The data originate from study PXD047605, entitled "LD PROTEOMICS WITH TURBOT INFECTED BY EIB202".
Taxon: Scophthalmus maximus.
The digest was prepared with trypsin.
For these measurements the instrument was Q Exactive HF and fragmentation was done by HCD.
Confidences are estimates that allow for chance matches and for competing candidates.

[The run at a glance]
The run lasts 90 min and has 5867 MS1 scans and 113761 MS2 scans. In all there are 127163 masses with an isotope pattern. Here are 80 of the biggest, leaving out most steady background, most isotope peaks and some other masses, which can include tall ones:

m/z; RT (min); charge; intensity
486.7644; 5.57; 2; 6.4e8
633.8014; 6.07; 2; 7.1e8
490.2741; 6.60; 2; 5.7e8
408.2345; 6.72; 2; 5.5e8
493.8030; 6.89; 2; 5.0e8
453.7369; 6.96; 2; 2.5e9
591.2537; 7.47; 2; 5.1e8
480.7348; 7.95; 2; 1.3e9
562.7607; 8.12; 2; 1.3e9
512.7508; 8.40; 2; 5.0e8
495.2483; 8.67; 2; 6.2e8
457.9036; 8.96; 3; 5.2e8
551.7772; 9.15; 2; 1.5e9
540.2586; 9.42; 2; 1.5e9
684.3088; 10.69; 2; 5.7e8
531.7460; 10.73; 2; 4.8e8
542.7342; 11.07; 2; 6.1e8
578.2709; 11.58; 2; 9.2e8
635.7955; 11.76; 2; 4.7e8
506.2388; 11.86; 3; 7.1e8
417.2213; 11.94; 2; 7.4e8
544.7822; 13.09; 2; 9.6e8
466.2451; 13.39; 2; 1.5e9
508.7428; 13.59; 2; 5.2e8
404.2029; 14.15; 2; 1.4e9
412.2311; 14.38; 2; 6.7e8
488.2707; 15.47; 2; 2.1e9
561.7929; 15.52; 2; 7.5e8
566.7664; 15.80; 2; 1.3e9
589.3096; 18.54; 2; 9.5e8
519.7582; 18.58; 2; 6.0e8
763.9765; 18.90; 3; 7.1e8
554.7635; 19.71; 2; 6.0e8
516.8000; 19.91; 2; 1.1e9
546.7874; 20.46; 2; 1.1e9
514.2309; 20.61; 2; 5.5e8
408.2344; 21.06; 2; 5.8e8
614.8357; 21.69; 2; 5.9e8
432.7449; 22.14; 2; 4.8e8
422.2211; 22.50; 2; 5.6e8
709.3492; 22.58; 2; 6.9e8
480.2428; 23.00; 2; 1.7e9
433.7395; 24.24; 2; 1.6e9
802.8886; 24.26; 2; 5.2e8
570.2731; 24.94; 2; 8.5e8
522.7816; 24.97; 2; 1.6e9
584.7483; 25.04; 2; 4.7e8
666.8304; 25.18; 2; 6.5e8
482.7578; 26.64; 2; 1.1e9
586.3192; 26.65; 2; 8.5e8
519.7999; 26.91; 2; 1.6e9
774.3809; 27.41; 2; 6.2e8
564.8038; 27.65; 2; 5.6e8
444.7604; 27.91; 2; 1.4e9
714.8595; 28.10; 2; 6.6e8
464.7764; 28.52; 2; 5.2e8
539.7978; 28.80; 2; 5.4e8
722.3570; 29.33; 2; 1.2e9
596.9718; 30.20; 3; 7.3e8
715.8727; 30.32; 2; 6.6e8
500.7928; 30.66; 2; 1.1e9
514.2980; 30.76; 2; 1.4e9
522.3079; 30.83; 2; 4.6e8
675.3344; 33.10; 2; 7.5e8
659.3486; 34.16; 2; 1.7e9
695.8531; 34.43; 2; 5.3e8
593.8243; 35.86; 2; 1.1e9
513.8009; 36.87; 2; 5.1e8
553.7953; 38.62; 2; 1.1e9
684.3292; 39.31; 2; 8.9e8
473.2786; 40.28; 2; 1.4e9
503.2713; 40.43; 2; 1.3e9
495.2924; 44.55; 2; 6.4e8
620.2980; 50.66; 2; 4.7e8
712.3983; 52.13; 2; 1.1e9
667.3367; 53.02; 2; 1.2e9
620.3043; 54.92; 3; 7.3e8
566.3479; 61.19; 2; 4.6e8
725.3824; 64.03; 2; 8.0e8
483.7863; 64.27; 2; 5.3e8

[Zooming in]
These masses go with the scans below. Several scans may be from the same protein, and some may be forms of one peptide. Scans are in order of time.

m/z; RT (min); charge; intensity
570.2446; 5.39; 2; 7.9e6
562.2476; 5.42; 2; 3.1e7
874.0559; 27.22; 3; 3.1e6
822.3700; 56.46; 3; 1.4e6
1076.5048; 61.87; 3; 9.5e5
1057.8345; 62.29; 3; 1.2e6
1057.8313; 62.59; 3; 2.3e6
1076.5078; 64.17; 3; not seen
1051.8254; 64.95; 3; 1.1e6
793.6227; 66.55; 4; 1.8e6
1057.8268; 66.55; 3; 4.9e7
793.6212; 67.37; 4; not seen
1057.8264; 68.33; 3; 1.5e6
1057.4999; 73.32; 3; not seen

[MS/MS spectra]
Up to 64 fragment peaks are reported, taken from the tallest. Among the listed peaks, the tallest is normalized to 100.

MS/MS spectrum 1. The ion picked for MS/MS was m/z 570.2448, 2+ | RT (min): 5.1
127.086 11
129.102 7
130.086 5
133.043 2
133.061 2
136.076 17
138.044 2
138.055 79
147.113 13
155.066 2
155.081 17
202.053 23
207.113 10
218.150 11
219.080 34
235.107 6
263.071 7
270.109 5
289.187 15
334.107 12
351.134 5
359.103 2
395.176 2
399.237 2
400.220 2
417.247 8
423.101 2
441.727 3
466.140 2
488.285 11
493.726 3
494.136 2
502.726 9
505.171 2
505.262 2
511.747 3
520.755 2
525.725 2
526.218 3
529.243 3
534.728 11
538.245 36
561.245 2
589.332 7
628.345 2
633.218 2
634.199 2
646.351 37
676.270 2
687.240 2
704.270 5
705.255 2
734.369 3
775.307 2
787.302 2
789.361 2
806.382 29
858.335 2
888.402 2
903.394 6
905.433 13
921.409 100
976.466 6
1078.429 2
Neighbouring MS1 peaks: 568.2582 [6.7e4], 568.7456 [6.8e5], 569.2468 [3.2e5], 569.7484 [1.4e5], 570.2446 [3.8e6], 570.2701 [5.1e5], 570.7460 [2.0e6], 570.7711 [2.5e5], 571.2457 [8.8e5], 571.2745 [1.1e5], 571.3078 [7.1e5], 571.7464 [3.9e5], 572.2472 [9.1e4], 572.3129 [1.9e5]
Candidate: AM(ox)DC(cam)GTAQAAK, 0.99
From: Soluble scavenger receptor cysteine-rich domain-containing protein SSC5D (SMAX5B_008157, A0A2U9CTD0)
Peak assignments:
921.409 y9
646.351 y7
538.245 parent-CH4SO²⁺
219.080 b2
806.382 y8
155.081 b2-CH4SO
289.187 y3
147.113 y1
334.107 b3
218.150 y2
488.285 y5
534.728 y10²⁺
502.726 y10-CH4SO²⁺
417.247 y4
129.102 y1-H2O
263.071 int M(ox)D
589.332 y6
903.394 y9-H2O
270.109 b3-CH4SO
130.086 y1-NH3
526.218 y10-NH3²⁺
423.101 int M(ox)DC(cam)
525.725 y10-H2O²⁺
399.237 y4-H2O
400.220 y4-NH3
628.345 y7-H2O
787.302 b8-CH4SO
789.361 y8-NH3
634.199 b6-H2O
858.335 b9-CH4SO
494.136 b4
466.140 a4
133.043 imm(C(cam))

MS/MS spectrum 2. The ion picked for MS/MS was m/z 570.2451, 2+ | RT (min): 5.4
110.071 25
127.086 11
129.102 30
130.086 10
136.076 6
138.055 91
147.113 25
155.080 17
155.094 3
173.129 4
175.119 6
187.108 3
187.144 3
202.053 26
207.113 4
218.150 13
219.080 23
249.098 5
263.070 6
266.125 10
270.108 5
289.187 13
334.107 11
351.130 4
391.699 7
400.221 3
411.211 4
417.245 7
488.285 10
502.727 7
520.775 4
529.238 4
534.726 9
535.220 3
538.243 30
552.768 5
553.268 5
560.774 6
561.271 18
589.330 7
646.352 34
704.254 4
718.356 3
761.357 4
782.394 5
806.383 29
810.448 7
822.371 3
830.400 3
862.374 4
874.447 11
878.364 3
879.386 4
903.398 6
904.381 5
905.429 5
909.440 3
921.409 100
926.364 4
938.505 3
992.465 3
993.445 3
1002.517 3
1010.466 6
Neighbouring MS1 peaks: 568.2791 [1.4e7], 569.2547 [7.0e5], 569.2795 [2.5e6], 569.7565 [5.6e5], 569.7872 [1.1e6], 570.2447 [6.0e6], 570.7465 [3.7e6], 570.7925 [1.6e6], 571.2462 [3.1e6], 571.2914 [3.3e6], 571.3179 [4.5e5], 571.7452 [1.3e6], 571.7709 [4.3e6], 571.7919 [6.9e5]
The same precursor as scan 1 and at about the same time. The peaks in common include that scan's y3, y4, y5, y6, y7, y8, y9 and y10²⁺.
Candidate: AM(ox)DC(cam)GTAQAAK, 0.99
From: Soluble scavenger receptor cysteine-rich domain-containing protein SSC5D (SMAX5B_008157, A0A2U9CTD0)
Peak assignments:
921.409 y9
646.352 y7
129.102 y1-H2O
538.243 parent-CH4SO²⁺
806.383 y8
147.113 y1
219.080 b2
155.080 b2-CH4SO
289.187 y3
218.150 y2
334.107 b3
488.285 y5
130.086 y1-NH3
534.726 y10²⁺
417.245 y4
589.330 y6
502.727 y10-CH4SO²⁺
903.398 y9-H2O
263.070 int M(ox)D
904.381 y9-NH3
270.108 b3-CH4SO
400.221 y4-NH3

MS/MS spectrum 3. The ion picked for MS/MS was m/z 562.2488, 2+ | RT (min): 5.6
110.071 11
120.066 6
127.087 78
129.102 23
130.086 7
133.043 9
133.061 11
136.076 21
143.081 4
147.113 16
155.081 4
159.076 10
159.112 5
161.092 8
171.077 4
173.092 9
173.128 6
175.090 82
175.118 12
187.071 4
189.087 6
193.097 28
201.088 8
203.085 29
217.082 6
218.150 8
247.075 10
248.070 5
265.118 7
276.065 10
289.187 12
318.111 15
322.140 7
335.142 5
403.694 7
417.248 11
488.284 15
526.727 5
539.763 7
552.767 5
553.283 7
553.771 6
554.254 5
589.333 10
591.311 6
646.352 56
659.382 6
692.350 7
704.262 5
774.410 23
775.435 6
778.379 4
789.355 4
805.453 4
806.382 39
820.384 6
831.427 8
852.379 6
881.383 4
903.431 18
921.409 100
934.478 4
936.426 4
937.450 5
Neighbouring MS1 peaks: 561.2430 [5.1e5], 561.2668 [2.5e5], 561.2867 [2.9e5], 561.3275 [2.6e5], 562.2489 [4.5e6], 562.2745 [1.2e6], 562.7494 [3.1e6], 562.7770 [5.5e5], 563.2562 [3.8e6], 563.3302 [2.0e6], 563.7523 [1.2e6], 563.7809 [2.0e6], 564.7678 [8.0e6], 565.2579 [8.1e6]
Against scan 1, the neutral mass is about 15.99 Da lighter. The peaks in common include that scan's y2, y3, y4, y5, y6, y7, y8 and y9. Shifted by that mass, divided by the ion's charge: scan 1's b2 to 203.085, b3 to 318.111, y10²⁺ to 526.727.
Candidate: AMDC(cam)GTAQAAK, 0.99
From: Soluble scavenger receptor cysteine-rich domain-containing protein SSC5D (SMAX5B_008157, A0A2U9CTD0)
Peak assignments:
921.409 y9
175.090 a2
646.352 y7
806.382 y8
203.085 b2
129.102 y1-H2O
147.113 y1
318.111 b3
488.284 y5
289.187 y3
417.248 y4
589.333 y6
159.076 int GT
247.075 int MD
276.065 int DC(cam)
173.092 int TA
133.043 imm(C(cam))
218.150 y2
403.694 y8²⁺
130.086 y1-NH3
248.070 int DC(cam)-CO
526.727 y10²⁺
155.081 int TA-H2O
143.081 int AA
789.355 y8-NH3

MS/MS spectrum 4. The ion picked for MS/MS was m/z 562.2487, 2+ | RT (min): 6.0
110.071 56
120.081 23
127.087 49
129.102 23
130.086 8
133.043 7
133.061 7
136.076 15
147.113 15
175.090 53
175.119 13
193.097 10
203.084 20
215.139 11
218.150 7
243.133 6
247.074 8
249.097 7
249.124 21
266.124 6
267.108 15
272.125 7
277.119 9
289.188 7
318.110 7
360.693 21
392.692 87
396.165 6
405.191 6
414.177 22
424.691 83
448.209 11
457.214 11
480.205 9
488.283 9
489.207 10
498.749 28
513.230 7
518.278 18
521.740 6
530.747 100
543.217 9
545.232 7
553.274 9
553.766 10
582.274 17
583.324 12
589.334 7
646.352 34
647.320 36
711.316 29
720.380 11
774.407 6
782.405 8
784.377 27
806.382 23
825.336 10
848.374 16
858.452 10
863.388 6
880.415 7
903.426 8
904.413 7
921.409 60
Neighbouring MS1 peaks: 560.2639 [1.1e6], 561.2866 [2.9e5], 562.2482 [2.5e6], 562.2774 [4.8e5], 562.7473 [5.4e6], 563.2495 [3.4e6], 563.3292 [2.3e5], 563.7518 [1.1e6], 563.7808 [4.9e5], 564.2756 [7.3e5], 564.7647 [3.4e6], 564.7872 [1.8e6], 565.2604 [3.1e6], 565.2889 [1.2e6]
The same precursor as scan 3 and at about the same time. The peaks in common include that scan's y1, y2, y3, y5, y6, y7, y8 and y9.
Candidate: AMDC(cam)GTAQAAK, 0.99
From: Soluble scavenger receptor cysteine-rich domain-containing protein SSC5D (SMAX5B_008157, A0A2U9CTD0)
Peak assignments:
921.409 y9
175.090 a2
646.352 y7
806.382 y8
129.102 y1-H2O
203.084 b2
147.113 y1
488.283 y5
130.086 y1-NH3
318.110 b3
133.043 imm(C(cam))
289.188 y3
589.334 y6
218.150 y2
Probably co-isolated: FEHELM(ox)M(ox)R (2+, m/z 562.75): y1 175.119, b2 277.119, b3 414.177, b4 543.217, y4 582.274, y5 711.316, y6 848.374

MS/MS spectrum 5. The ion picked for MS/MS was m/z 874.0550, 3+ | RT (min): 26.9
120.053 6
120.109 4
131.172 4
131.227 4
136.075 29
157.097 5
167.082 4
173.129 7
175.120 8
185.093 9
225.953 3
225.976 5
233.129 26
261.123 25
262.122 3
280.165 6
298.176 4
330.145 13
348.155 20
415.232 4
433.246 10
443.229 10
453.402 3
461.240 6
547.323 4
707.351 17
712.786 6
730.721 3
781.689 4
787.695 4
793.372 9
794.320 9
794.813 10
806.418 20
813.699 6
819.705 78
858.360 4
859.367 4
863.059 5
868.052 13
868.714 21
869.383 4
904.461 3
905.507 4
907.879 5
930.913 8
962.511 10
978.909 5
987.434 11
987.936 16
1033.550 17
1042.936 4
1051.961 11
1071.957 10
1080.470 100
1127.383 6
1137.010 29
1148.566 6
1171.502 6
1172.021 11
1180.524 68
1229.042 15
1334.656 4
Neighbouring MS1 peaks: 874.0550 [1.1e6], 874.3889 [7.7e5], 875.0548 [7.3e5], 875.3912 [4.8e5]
Candidate: YPSIGENNC(cam)GH(cam)GEDAGVVC(cam)SATIR, 0.65 or YPSIGENNC(cam)GHGE(cam)DAGVVC(cam)SATIR, 0.10
From: Soluble scavenger receptor cysteine-rich domain-containing protein SSC5D (SMAX5B_008157, A0A2U9CTD0), if the peptide is right
Peak assignments, taking the likeliest candidate:
1080.470 y20²⁺
819.705 y23³⁺
1180.524 y22²⁺
1137.010 y21²⁺
136.075 imm(Y)
233.129 a2
261.123 b2
806.418 y7
348.155 b3
1033.550 y10
707.351 y6
987.936 y18²⁺+i
1229.042 y23²⁺
330.145 b3-H2O
868.052 parent-H2O³⁺
987.434 y18²⁺
1051.961 y19²⁺
1172.021 y22-NH3²⁺
443.229 b4-H2O
433.246 a4
1071.957 y20-NH3²⁺
962.511 y9
793.372 y15²⁺
185.093 int PS
794.320 b14²⁺
175.120 y1
1148.566 y11
1171.502 y22-H2O²⁺
461.240 b4
280.165 int PSI-H2O
907.879 b17²⁺
157.097 int GV
978.909 y18-NH3²⁺
547.323 y5
859.367 b8-NH3+i
858.360 b8-NH3
167.082 int PS-H2O
1042.936 y19-H2O²⁺
1334.656 y13
298.176 int PSI

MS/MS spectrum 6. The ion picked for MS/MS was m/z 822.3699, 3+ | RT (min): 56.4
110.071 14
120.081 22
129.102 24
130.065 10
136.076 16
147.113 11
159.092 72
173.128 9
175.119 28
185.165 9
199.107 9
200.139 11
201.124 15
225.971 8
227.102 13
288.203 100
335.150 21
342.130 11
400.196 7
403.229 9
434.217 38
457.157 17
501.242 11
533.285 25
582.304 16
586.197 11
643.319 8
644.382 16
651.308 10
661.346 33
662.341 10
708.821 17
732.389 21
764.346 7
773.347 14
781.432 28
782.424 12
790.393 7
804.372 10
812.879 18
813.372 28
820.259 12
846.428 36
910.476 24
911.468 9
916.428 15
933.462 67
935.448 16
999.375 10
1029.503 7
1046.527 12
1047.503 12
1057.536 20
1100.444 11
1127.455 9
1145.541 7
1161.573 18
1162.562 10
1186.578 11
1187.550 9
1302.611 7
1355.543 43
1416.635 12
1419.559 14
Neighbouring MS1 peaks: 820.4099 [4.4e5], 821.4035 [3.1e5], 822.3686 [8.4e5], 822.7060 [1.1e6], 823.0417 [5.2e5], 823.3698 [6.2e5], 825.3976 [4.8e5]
Candidate: GVWGTVC(cam)DDQWDISNAQVVC(cam)R, 0.99
From: Soluble scavenger receptor cysteine-rich domain-containing protein SSC5D (SMAX5B_008157, A0A2U9CTD0)
Peak assignments:
159.092 imm(W)
933.462 y8
434.217 y3
846.428 y7
661.346 y5
175.119 y1
533.285 y4
129.102 a2
732.389 y6
335.150 y2
1161.573 y10
582.304 b6-H2O
916.428 y8-NH3
201.124 int TV
1419.559 b12
1046.527 y9
1100.444 b10-H2O
501.242 b5
173.128 int TV-CO
1029.503 y9-NH3
400.196 b4

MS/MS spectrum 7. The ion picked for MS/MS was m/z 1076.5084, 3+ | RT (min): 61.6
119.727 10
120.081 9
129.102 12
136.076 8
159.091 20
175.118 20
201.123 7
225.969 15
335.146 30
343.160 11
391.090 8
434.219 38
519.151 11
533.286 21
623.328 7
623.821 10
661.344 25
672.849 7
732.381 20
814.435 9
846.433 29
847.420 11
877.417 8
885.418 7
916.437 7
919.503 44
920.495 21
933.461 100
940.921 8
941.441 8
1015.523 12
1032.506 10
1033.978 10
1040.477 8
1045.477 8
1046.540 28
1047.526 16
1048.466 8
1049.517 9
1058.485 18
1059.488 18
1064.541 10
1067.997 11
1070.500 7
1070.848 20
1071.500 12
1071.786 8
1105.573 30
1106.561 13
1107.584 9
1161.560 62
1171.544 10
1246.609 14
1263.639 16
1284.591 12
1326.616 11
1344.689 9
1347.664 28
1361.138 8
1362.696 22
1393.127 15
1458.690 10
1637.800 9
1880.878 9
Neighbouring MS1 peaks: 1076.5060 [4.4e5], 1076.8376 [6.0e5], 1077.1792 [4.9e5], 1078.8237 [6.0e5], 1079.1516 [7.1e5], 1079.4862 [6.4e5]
Candidate: VELLH(cam)NGVWGTVC(cam)DDQWDISNAQVVC(cam)R, 0.35 or (cam)-VELLHNGVWGTVC(cam)DDQWDISNAQVVC(cam)R, 0.20 or VE(cam)LLHNGVWGTVC(cam)DDQWDISNAQVVC(cam)R, 0.05
From: Soluble scavenger receptor cysteine-rich domain-containing protein SSC5D (SMAX5B_008157, A0A2U9CTD0), if the peptide is right
Peak assignments, taking the likeliest candidate:
933.461 y8
1161.560 y10
919.503 b8
434.219 y3
335.146 y2
1105.573 b9
846.433 y7
1046.540 y9
1347.664 y11
661.344 y5
1362.696 b12
533.286 y4
159.091 imm(W)
732.381 y6
175.118 y1
1070.848 parent-NH3³⁺
1263.639 b11
1246.609 b11-NH3
519.151 int C(cam)DDQ
623.821 b11-NH3²⁺
1458.690 y12-NH3
1033.978 b17²⁺
1637.800 b14
1344.689 b12-H2O
1880.878 b16
940.921 b16²⁺
391.090 int C(cam)DD
623.328 b11-H2O²⁺
201.123 a2
1070.500 parent-H2O³⁺
916.437 y8-NH3
672.849 b12-H2O²⁺

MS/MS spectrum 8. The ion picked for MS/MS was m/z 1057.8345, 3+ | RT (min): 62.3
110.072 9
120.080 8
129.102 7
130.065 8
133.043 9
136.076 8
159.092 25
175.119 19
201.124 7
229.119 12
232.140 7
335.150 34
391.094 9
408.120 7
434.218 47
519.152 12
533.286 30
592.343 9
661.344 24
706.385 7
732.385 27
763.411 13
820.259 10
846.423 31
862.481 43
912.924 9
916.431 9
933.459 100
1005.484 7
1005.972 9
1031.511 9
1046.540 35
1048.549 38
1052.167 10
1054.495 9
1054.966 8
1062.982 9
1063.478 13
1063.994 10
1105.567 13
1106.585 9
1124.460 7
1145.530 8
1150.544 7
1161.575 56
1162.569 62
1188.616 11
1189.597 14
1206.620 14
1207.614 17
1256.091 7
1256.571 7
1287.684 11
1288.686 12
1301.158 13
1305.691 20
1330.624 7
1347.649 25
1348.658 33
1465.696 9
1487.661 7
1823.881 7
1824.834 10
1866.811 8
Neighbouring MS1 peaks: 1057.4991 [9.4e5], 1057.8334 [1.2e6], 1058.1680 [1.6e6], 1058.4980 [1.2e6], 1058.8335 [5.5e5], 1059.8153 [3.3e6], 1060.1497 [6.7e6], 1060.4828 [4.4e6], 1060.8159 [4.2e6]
Candidate: VELLHNGVWGTVC(cam)DDQWDISNAQVVC(cam)R selected as M+1, 0.85
From: Soluble scavenger receptor cysteine-rich domain-containing protein SSC5D (SMAX5B_008157, A0A2U9CTD0)
Peak assignments:
933.459 y8
1162.569 y10+i
1161.575 y10
434.218 y3
862.481 b8
1048.549 b9
1046.540 y9
335.150 y2
1348.658 y11+i
846.423 y7
533.286 y4
732.385 y6
159.092 imm(W)
1347.649 y11
661.344 y5
1305.691 b12
175.119 y1
1207.614 b11+i
1206.620 b11
1189.597 b11-NH3
763.411 b7
1063.478 b18²⁺+i
1105.567 b10
519.152 int C(cam)DDQ
229.119 b2
1288.686 b12-NH3
1287.684 b12-H2O
1188.616 b11-H2O
133.043 imm(C(cam))
916.431 y8-NH3
592.343 b5
391.094 int C(cam)DD
110.072 imm(H)
1062.982 b18²⁺
201.124 a2
706.385 b6
1330.624 y11-NH3

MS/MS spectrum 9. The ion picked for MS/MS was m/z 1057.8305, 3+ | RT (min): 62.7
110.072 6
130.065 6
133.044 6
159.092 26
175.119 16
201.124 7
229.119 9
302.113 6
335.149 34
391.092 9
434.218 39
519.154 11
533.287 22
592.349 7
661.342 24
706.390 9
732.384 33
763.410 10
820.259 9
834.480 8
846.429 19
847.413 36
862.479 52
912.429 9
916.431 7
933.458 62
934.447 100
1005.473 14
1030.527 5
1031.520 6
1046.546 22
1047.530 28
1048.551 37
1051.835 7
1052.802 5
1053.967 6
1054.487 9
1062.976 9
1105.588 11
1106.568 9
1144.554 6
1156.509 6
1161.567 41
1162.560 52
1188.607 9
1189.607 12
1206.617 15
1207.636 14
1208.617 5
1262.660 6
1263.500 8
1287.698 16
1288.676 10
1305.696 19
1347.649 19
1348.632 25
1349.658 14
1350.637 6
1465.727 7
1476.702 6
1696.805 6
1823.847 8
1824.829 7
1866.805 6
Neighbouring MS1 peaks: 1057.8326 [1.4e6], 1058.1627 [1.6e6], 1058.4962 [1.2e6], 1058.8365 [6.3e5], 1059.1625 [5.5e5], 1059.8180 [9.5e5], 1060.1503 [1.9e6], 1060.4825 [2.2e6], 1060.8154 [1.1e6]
Candidate: VELLHNGVWGTVC(cam)DDQWDISNAQVVC(cam)R selected as M+1, 0.75 or VELLHNGVWGTVC(cam)DDQWDISN(deam)AQVVC(cam)R, 0.10
From: Soluble scavenger receptor cysteine-rich domain-containing protein SSC5D (SMAX5B_008157, A0A2U9CTD0)
Peak assignments, taking the likeliest candidate:
933.458 y8
862.479 b8
1161.567 y10
434.218 y3
1048.551 b9
335.149 y2
732.384 y6
159.092 imm(W)
661.342 y5
1046.546 y9
533.287 y4
846.429 y7
1305.696 b12
1347.649 y11
175.119 y1
1287.698 b12-H2O
1206.617 b11
1005.473 b17²⁺
1189.607 b11-NH3
1105.588 b10
519.154 int C(cam)DDQ
763.410 b7
1288.676 b12-NH3
1062.976 b18²⁺
229.119 b2
391.092 int C(cam)DD
706.390 b6
912.429 b16²⁺
1188.607 b11-H2O
834.480 a8
1823.847 b16
201.124 a2
592.349 b5
916.431 y8-NH3
1051.835 parent-NH3³⁺
1465.727 b13
1053.967 b18-H2O²⁺
133.044 imm(C(cam))
302.113 int WD
1031.520 b9-NH3
1144.554 y10-NH3
110.072 imm(H)

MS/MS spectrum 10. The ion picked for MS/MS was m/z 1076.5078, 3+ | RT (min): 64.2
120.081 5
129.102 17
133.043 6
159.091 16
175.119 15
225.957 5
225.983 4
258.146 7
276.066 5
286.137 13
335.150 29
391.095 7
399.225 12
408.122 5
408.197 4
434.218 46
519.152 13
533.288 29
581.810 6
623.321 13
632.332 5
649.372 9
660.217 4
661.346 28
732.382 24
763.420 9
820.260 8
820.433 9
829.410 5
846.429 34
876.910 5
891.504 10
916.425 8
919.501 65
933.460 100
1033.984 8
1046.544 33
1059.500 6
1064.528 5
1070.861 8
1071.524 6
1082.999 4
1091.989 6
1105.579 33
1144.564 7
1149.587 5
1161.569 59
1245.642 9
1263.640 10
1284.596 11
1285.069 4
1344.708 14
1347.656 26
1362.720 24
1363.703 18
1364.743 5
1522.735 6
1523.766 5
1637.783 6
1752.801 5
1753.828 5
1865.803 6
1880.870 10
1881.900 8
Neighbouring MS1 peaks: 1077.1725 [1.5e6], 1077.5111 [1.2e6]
Candidate: (cam)-VELLHNGVWGTVC(cam)DDQWDISNAQVVC(cam)R, 0.35 or VE(cam)LLHNGVWGTVC(cam)DDQWDISNAQVVC(cam)R, 0.30
From: Soluble scavenger receptor cysteine-rich domain-containing protein SSC5D (SMAX5B_008157, A0A2U9CTD0), if the peptide is right
Peak assignments, taking the likeliest candidate:
933.460 y8
919.501 b8
1161.569 y10
434.218 y3
846.429 y7
1046.544 y9
1105.579 b9
335.150 y2
533.288 y4
661.346 y5
1347.656 y11
1362.720 b12
732.382 y6
129.102 a1
159.091 imm(W)
175.119 y1
1344.708 b12-H2O
623.321 b11-H2O²⁺
286.137 b2
519.152 int C(cam)DDQ
399.225 b3
1880.870 b16
891.504 a8
1263.640 b11
649.372 b5
820.433 b7
1245.642 b11-H2O
763.420 b6
1033.984 b17²⁺
916.425 y8-NH3
258.146 a2
391.095 int C(cam)DD
1144.564 y10-NH3
581.810 b10²⁺
1865.803 y15
1637.783 b14
133.043 imm(C(cam))
1522.735 b13
632.332 b11²⁺
876.910 b15²⁺
276.066 int C(cam)D
1752.801 b15
829.410 y7-NH3
408.197 int HNGV

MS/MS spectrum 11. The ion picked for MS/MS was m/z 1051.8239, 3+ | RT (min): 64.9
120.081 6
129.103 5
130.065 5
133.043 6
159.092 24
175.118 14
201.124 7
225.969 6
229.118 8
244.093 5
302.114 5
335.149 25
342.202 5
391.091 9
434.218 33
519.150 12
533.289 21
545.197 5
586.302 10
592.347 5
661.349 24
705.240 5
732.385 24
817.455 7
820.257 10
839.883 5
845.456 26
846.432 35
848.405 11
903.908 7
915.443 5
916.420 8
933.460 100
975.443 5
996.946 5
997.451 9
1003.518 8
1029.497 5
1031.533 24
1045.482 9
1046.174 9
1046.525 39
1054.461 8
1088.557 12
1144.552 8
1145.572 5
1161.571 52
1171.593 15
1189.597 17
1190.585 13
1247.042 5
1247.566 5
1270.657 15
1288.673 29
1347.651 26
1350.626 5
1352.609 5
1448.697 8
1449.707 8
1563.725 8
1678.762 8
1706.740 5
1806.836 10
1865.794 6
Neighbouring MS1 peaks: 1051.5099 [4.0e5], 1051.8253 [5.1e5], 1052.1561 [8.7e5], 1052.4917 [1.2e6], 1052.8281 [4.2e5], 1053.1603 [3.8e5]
Against scan 6, the neutral mass is about 688.36 Da heavier. Recurring here: that scan's y3, y4, y5, y6, y7, y8, y9 and y10. Moved by the same mass: scan 6's b4 to 1088.557 (b10 here), b5 to 1189.597 (b11 here).
Candidate: VELLHN(-nh3)GVWGTVC(cam)DDQWDISNAQVVC(cam)R, 0.70
From: Soluble scavenger receptor cysteine-rich domain-containing protein SSC5D (SMAX5B_008157, A0A2U9CTD0), if the peptide is right
Peak assignments:
933.460 y8
1161.571 y10
1046.525 y9
846.432 y7
434.218 y3
1288.673 b12
845.456 b8
1347.651 y11
335.149 y2
732.385 y6
661.349 y5
1031.533 b9
159.092 imm(W)
533.289 y4
1189.597 b11
1171.593 b11-H2O
1270.657 b12-H2O
175.118 y1
519.150 int C(cam)DDQ
1088.557 b10
586.302 b11-H2O²⁺
1806.836 b16
997.451 b17²⁺+i
391.091 int C(cam)DD
229.118 b2
1144.552 y10-NH3
1448.697 b13
1449.707 b13+i
1054.461 b18²⁺
1563.725 b14
1678.762 b15
916.420 y8-NH3
817.455 a8
201.124 a2
903.908 b16²⁺
133.043 imm(C(cam))
1865.794 y15
996.946 b17²⁺
244.093 int DQ
1247.042 b22²⁺
915.443 y8-H2O
545.197 int DDQW
839.883 b15²⁺
302.114 int WD
592.347 b5
342.202 b3

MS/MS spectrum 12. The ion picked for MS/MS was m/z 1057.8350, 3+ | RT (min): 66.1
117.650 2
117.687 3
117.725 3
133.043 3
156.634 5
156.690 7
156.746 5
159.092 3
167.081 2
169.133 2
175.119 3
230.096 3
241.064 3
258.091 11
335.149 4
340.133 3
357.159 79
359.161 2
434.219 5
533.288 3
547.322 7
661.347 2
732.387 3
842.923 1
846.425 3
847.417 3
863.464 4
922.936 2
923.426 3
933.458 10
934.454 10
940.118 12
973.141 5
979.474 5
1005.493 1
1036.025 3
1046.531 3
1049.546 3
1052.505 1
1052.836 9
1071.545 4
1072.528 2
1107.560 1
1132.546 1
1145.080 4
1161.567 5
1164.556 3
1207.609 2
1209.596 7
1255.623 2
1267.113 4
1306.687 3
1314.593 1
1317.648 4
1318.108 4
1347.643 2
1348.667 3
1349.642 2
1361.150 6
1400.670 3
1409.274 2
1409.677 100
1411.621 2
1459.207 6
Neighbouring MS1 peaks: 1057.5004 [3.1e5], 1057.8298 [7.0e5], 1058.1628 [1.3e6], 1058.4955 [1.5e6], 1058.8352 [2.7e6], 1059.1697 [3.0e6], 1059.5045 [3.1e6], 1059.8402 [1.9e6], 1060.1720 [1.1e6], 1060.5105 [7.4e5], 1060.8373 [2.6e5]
Compared with scan 6, this peptide measures about 706.40 Da heavier. Shared peaks include scan 6's y3, y4, y5, y6, y7, y8, y9 and y10.
Candidate: VELLHN(deam)GVWGTVC(cam)DDQWDISNAQVVC(cam)R, 0.80
From: Soluble scavenger receptor cysteine-rich domain-containing protein SSC5D (SMAX5B_008157, A0A2U9CTD0), if the peptide is right
Peak assignments:
934.454 y8+i
933.458 y8
434.219 y3
1161.567 y10
335.149 y2
863.464 b8
1046.531 y9
1306.687 b12
846.425 y7
732.387 y6
133.043 imm(C(cam))
1049.546 b9
533.288 y4
159.092 imm(W)
175.119 y1
1207.609 b11
661.347 y5
1347.643 y11

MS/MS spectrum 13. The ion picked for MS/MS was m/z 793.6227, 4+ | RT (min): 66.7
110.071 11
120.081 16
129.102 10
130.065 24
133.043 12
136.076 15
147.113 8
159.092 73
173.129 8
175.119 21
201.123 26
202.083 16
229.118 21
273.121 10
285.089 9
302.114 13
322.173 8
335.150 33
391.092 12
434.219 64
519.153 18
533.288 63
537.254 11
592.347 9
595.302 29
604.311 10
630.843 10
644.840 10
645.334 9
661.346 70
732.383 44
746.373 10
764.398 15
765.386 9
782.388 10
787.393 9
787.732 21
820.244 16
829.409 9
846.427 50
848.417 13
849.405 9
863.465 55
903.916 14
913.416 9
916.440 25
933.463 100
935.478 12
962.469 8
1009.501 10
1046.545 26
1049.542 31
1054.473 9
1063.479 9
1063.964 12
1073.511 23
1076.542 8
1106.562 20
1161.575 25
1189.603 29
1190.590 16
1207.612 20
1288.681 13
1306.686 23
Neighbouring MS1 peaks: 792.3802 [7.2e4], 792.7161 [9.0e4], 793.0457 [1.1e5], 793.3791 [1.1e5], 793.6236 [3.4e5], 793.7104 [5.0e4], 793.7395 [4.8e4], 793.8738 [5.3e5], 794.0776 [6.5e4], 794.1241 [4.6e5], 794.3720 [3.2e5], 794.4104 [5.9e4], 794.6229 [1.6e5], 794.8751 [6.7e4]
Compared with scan 6, the neutral mass is about 706.37 Da heavier. Shared peaks include that scan's y3, y4, y5, y6, y7, y8, y9 and y10. Moved by the same mass: that scan's b4 to 1106.562 (b10 here), b5 to 1207.612 (b11 here).
Candidate: VELLHN(deam)GVWGTVC(cam)DDQWDISNAQVVC(cam)R, 0.95
From: Soluble scavenger receptor cysteine-rich domain-containing protein SSC5D (SMAX5B_008157, A0A2U9CTD0)
Peak assignments:
933.463 y8
159.092 imm(W)
661.346 y5
434.219 y3
533.288 y4
863.465 b8
846.427 y7
732.383 y6
335.150 y2
1049.542 b9
1189.603 b11-H2O
595.302 b11-H2O²⁺
201.123 a2
1046.545 y9
916.440 y8-NH3
1161.575 y10
1306.686 b12
175.119 y1
229.118 b2
1106.562 b10
1207.612 b11
519.153 int C(cam)DDQ
1190.590 b11-NH3
202.083 int SN
764.398 b7
903.916 b16-H2O²⁺
1288.681 b12-H2O
302.114 int WD
391.092 int C(cam)DD
133.043 imm(C(cam))
110.071 imm(H)
273.121 int SNA
644.840 b12-H2O²⁺
604.311 b11²⁺
645.334 b12-NH3²⁺
1063.479 b18²⁺
592.347 b5
829.409 y7-NH3
1054.473 b18-H2O²⁺

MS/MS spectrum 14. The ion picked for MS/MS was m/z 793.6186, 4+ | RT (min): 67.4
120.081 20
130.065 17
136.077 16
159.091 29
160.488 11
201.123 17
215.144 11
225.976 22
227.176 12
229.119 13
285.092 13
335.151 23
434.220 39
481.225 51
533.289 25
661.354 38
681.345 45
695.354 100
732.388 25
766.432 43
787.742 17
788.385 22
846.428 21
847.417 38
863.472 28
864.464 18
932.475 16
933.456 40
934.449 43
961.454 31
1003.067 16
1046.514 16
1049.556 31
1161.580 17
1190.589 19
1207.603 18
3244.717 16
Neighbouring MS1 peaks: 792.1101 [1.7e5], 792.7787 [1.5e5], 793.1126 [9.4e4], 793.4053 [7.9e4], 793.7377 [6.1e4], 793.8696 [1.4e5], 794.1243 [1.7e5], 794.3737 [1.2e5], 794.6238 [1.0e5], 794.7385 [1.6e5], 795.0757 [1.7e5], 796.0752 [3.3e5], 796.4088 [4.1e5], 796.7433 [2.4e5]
The same precursor as scan 13. Recurring here: scan 13's y2, y3, y4, y5, y6, y7, y8 and y10.
Candidate: VELLHN(deam)GVWGTVC(cam)DDQWDISNAQVVC(cam)R, 0.80
From: Soluble scavenger receptor cysteine-rich domain-containing protein SSC5D (SMAX5B_008157, A0A2U9CTD0), if the peptide is right
Peak assignments:
933.456 y8
434.220 y3
661.354 y5
1049.556 b9
159.091 imm(W)
863.472 b8
533.289 y4
732.388 y6
335.151 y2
846.428 y7
1190.589 b11-NH3
1207.603 b11
201.123 a2
1161.580 y10
229.119 b2

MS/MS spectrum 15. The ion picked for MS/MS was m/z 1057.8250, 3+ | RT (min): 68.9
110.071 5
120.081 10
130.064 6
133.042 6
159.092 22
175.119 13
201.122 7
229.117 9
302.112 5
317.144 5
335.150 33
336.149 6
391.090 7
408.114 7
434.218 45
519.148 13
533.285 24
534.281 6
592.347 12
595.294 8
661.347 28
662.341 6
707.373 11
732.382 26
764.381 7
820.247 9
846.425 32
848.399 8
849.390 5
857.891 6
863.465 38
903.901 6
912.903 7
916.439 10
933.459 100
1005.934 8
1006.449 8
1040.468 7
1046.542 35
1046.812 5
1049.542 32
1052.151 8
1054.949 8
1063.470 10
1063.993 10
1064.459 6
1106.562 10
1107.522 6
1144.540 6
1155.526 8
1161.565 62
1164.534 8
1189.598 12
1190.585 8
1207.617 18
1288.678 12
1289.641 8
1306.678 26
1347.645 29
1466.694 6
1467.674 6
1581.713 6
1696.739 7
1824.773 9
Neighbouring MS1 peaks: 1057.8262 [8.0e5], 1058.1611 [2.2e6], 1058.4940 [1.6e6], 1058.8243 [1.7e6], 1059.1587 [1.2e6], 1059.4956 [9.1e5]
The same neutral mass as scan 13, in a different charge state, but 2 min later. The peaks in common include scan 13's y3, y4, y5, y6, y7, y8, y9 and y10.
Candidate: VELLHN(deam)GVWGTVC(cam)DDQWDISNAQVVC(cam)R, 0.98
From: Soluble scavenger receptor cysteine-rich domain-containing protein SSC5D (SMAX5B_008157, A0A2U9CTD0)
Peak assignments:
933.459 y8
1161.565 y10
434.218 y3
863.465 b8
1046.542 y9
335.150 y2
1049.542 b9
846.425 y7
1347.645 y11
661.347 y5
732.382 y6
1306.678 b12
533.285 y4
159.092 imm(W)
1207.617 b11
175.119 y1
519.148 int C(cam)DDQ
1189.598 b11-H2O
592.347 b5
1288.678 b12-H2O
707.373 b6
1106.562 b10
916.439 y8-NH3
1063.470 b18²⁺
229.117 b2
1054.949 b18-NH3²⁺
1052.151 parent-NH3³⁺
1190.585 b11-NH3
1289.641 b12-NH3
201.122 a2
391.090 int C(cam)DD
912.903 b16²⁺
1144.540 y10-NH3
903.901 b16-H2O²⁺
1466.694 b13
133.042 imm(C(cam))
110.071 imm(H)
302.112 int WD

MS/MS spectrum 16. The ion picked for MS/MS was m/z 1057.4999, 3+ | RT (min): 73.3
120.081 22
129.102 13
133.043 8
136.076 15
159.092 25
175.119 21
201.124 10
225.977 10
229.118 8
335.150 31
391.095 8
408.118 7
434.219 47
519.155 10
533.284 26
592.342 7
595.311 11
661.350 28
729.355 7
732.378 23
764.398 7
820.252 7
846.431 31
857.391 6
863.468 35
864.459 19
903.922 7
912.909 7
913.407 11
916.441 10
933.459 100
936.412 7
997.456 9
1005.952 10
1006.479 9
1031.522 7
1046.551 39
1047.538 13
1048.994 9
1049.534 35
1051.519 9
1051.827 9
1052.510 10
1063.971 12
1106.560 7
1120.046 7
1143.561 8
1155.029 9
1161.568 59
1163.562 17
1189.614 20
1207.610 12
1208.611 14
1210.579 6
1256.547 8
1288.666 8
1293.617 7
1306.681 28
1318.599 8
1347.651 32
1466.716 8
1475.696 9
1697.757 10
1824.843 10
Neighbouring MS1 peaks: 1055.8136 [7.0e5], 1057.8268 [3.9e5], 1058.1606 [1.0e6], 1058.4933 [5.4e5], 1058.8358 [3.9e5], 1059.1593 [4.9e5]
Relative to scan 15, the neutral mass is about 0.98 Da lighter. The peaks in common include that scan's y4, y5, y6, y7, y8, y9, y10 and y11.
Candidate: VELLHNGVWGTVC(cam)DDQWDISNAQVVC(cam)R, 0.99
From: Soluble scavenger receptor cysteine-rich domain-containing protein SSC5D (SMAX5B_008157, A0A2U9CTD0)
Peak assignments:
933.459 y8
1161.568 y10
434.219 y3
1046.551 y9
1347.651 y11
335.150 y2
846.431 y7
661.350 y5
533.284 y4
159.092 imm(W)
732.378 y6
175.119 y1
1189.614 b11-NH3
595.311 b11-NH3²⁺
201.124 a2
916.441 y8-NH3
519.155 int C(cam)DDQ
1475.696 y12
1051.827 parent-NH3³⁺
1155.029 y19²⁺
133.043 imm(C(cam))
391.095 int C(cam)DD
229.118 b2
1143.561 y10-H2O
1288.666 b12-NH3
592.342 b5
729.355 y12-H2O²⁺
903.922 b16-NH3²⁺
1031.522 b9-NH3

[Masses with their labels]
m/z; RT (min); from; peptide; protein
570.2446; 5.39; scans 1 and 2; AM(ox)DC(cam)GTAQAAK; Soluble scavenger receptor cysteine-rich domain-containing protein SSC5D (A0A2U9CTD0)
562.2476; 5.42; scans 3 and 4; AMDC(cam)GTAQAAK; Soluble scavenger receptor cysteine-rich domain-containing protein SSC5D (A0A2U9CTD0)
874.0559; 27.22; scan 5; YPSIGENNC(cam)GH(cam)GEDAGVVC(cam)SATIR (uncertain); Soluble scavenger receptor cysteine-rich domain-containing protein SSC5D (A0A2U9CTD0), if the peptide is right
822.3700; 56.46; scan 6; GVWGTVC(cam)DDQWDISNAQVVC(cam)R; Soluble scavenger receptor cysteine-rich domain-containing protein SSC5D (A0A2U9CTD0)
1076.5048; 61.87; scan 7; VELLH(cam)NGVWGTVC(cam)DDQWDISNAQVVC(cam)R (only a guess); Soluble scavenger receptor cysteine-rich domain-containing protein SSC5D (A0A2U9CTD0), if the peptide is right
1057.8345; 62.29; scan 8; VELLHNGVWGTVC(cam)DDQWDISNAQVVC(cam)R selected as M+1; Soluble scavenger receptor cysteine-rich domain-containing protein SSC5D (A0A2U9CTD0)
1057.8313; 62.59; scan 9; VELLHNGVWGTVC(cam)DDQWDISNAQVVC(cam)R selected as M+1 (uncertain); Soluble scavenger receptor cysteine-rich domain-containing protein SSC5D (A0A2U9CTD0)
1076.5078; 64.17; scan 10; (cam)-VELLHNGVWGTVC(cam)DDQWDISNAQVVC(cam)R (only a guess); Soluble scavenger receptor cysteine-rich domain-containing protein SSC5D (A0A2U9CTD0), if the peptide is right
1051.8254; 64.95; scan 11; VELLHN(-nh3)GVWGTVC(cam)DDQWDISNAQVVC(cam)R (uncertain); Soluble scavenger receptor cysteine-rich domain-containing protein SSC5D (A0A2U9CTD0), if the peptide is right
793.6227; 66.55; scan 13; VELLHN(deam)GVWGTVC(cam)DDQWDISNAQVVC(cam)R; Soluble scavenger receptor cysteine-rich domain-containing protein SSC5D (A0A2U9CTD0)
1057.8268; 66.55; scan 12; VELLHN(deam)GVWGTVC(cam)DDQWDISNAQVVC(cam)R (uncertain); Soluble scavenger receptor cysteine-rich domain-containing protein SSC5D (A0A2U9CTD0), if the peptide is right
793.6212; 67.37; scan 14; VELLHN(deam)GVWGTVC(cam)DDQWDISNAQVVC(cam)R (uncertain); Soluble scavenger receptor cysteine-rich domain-containing protein SSC5D (A0A2U9CTD0), if the peptide is right
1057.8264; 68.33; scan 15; VELLHN(deam)GVWGTVC(cam)DDQWDISNAQVVC(cam)R; Soluble scavenger receptor cysteine-rich domain-containing protein SSC5D (A0A2U9CTD0)
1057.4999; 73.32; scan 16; VELLHNGVWGTVC(cam)DDQWDISNAQVVC(cam)R; Soluble scavenger receptor cysteine-rich domain-containing protein SSC5D (A0A2U9CTD0)

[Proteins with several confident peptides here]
- Scans 1, 2, 3, 4, 6, 8, 9, 13, 15 and 16: 3 peptides of Soluble scavenger receptor cysteine-rich domain-containing protein SSC5D (SMAX5B_008157, A0A2U9CTD0). These scans cover residues 674-711 of its 1497 residues. Scans 5, 7, 10, 11, 12 and 14 may belong here too.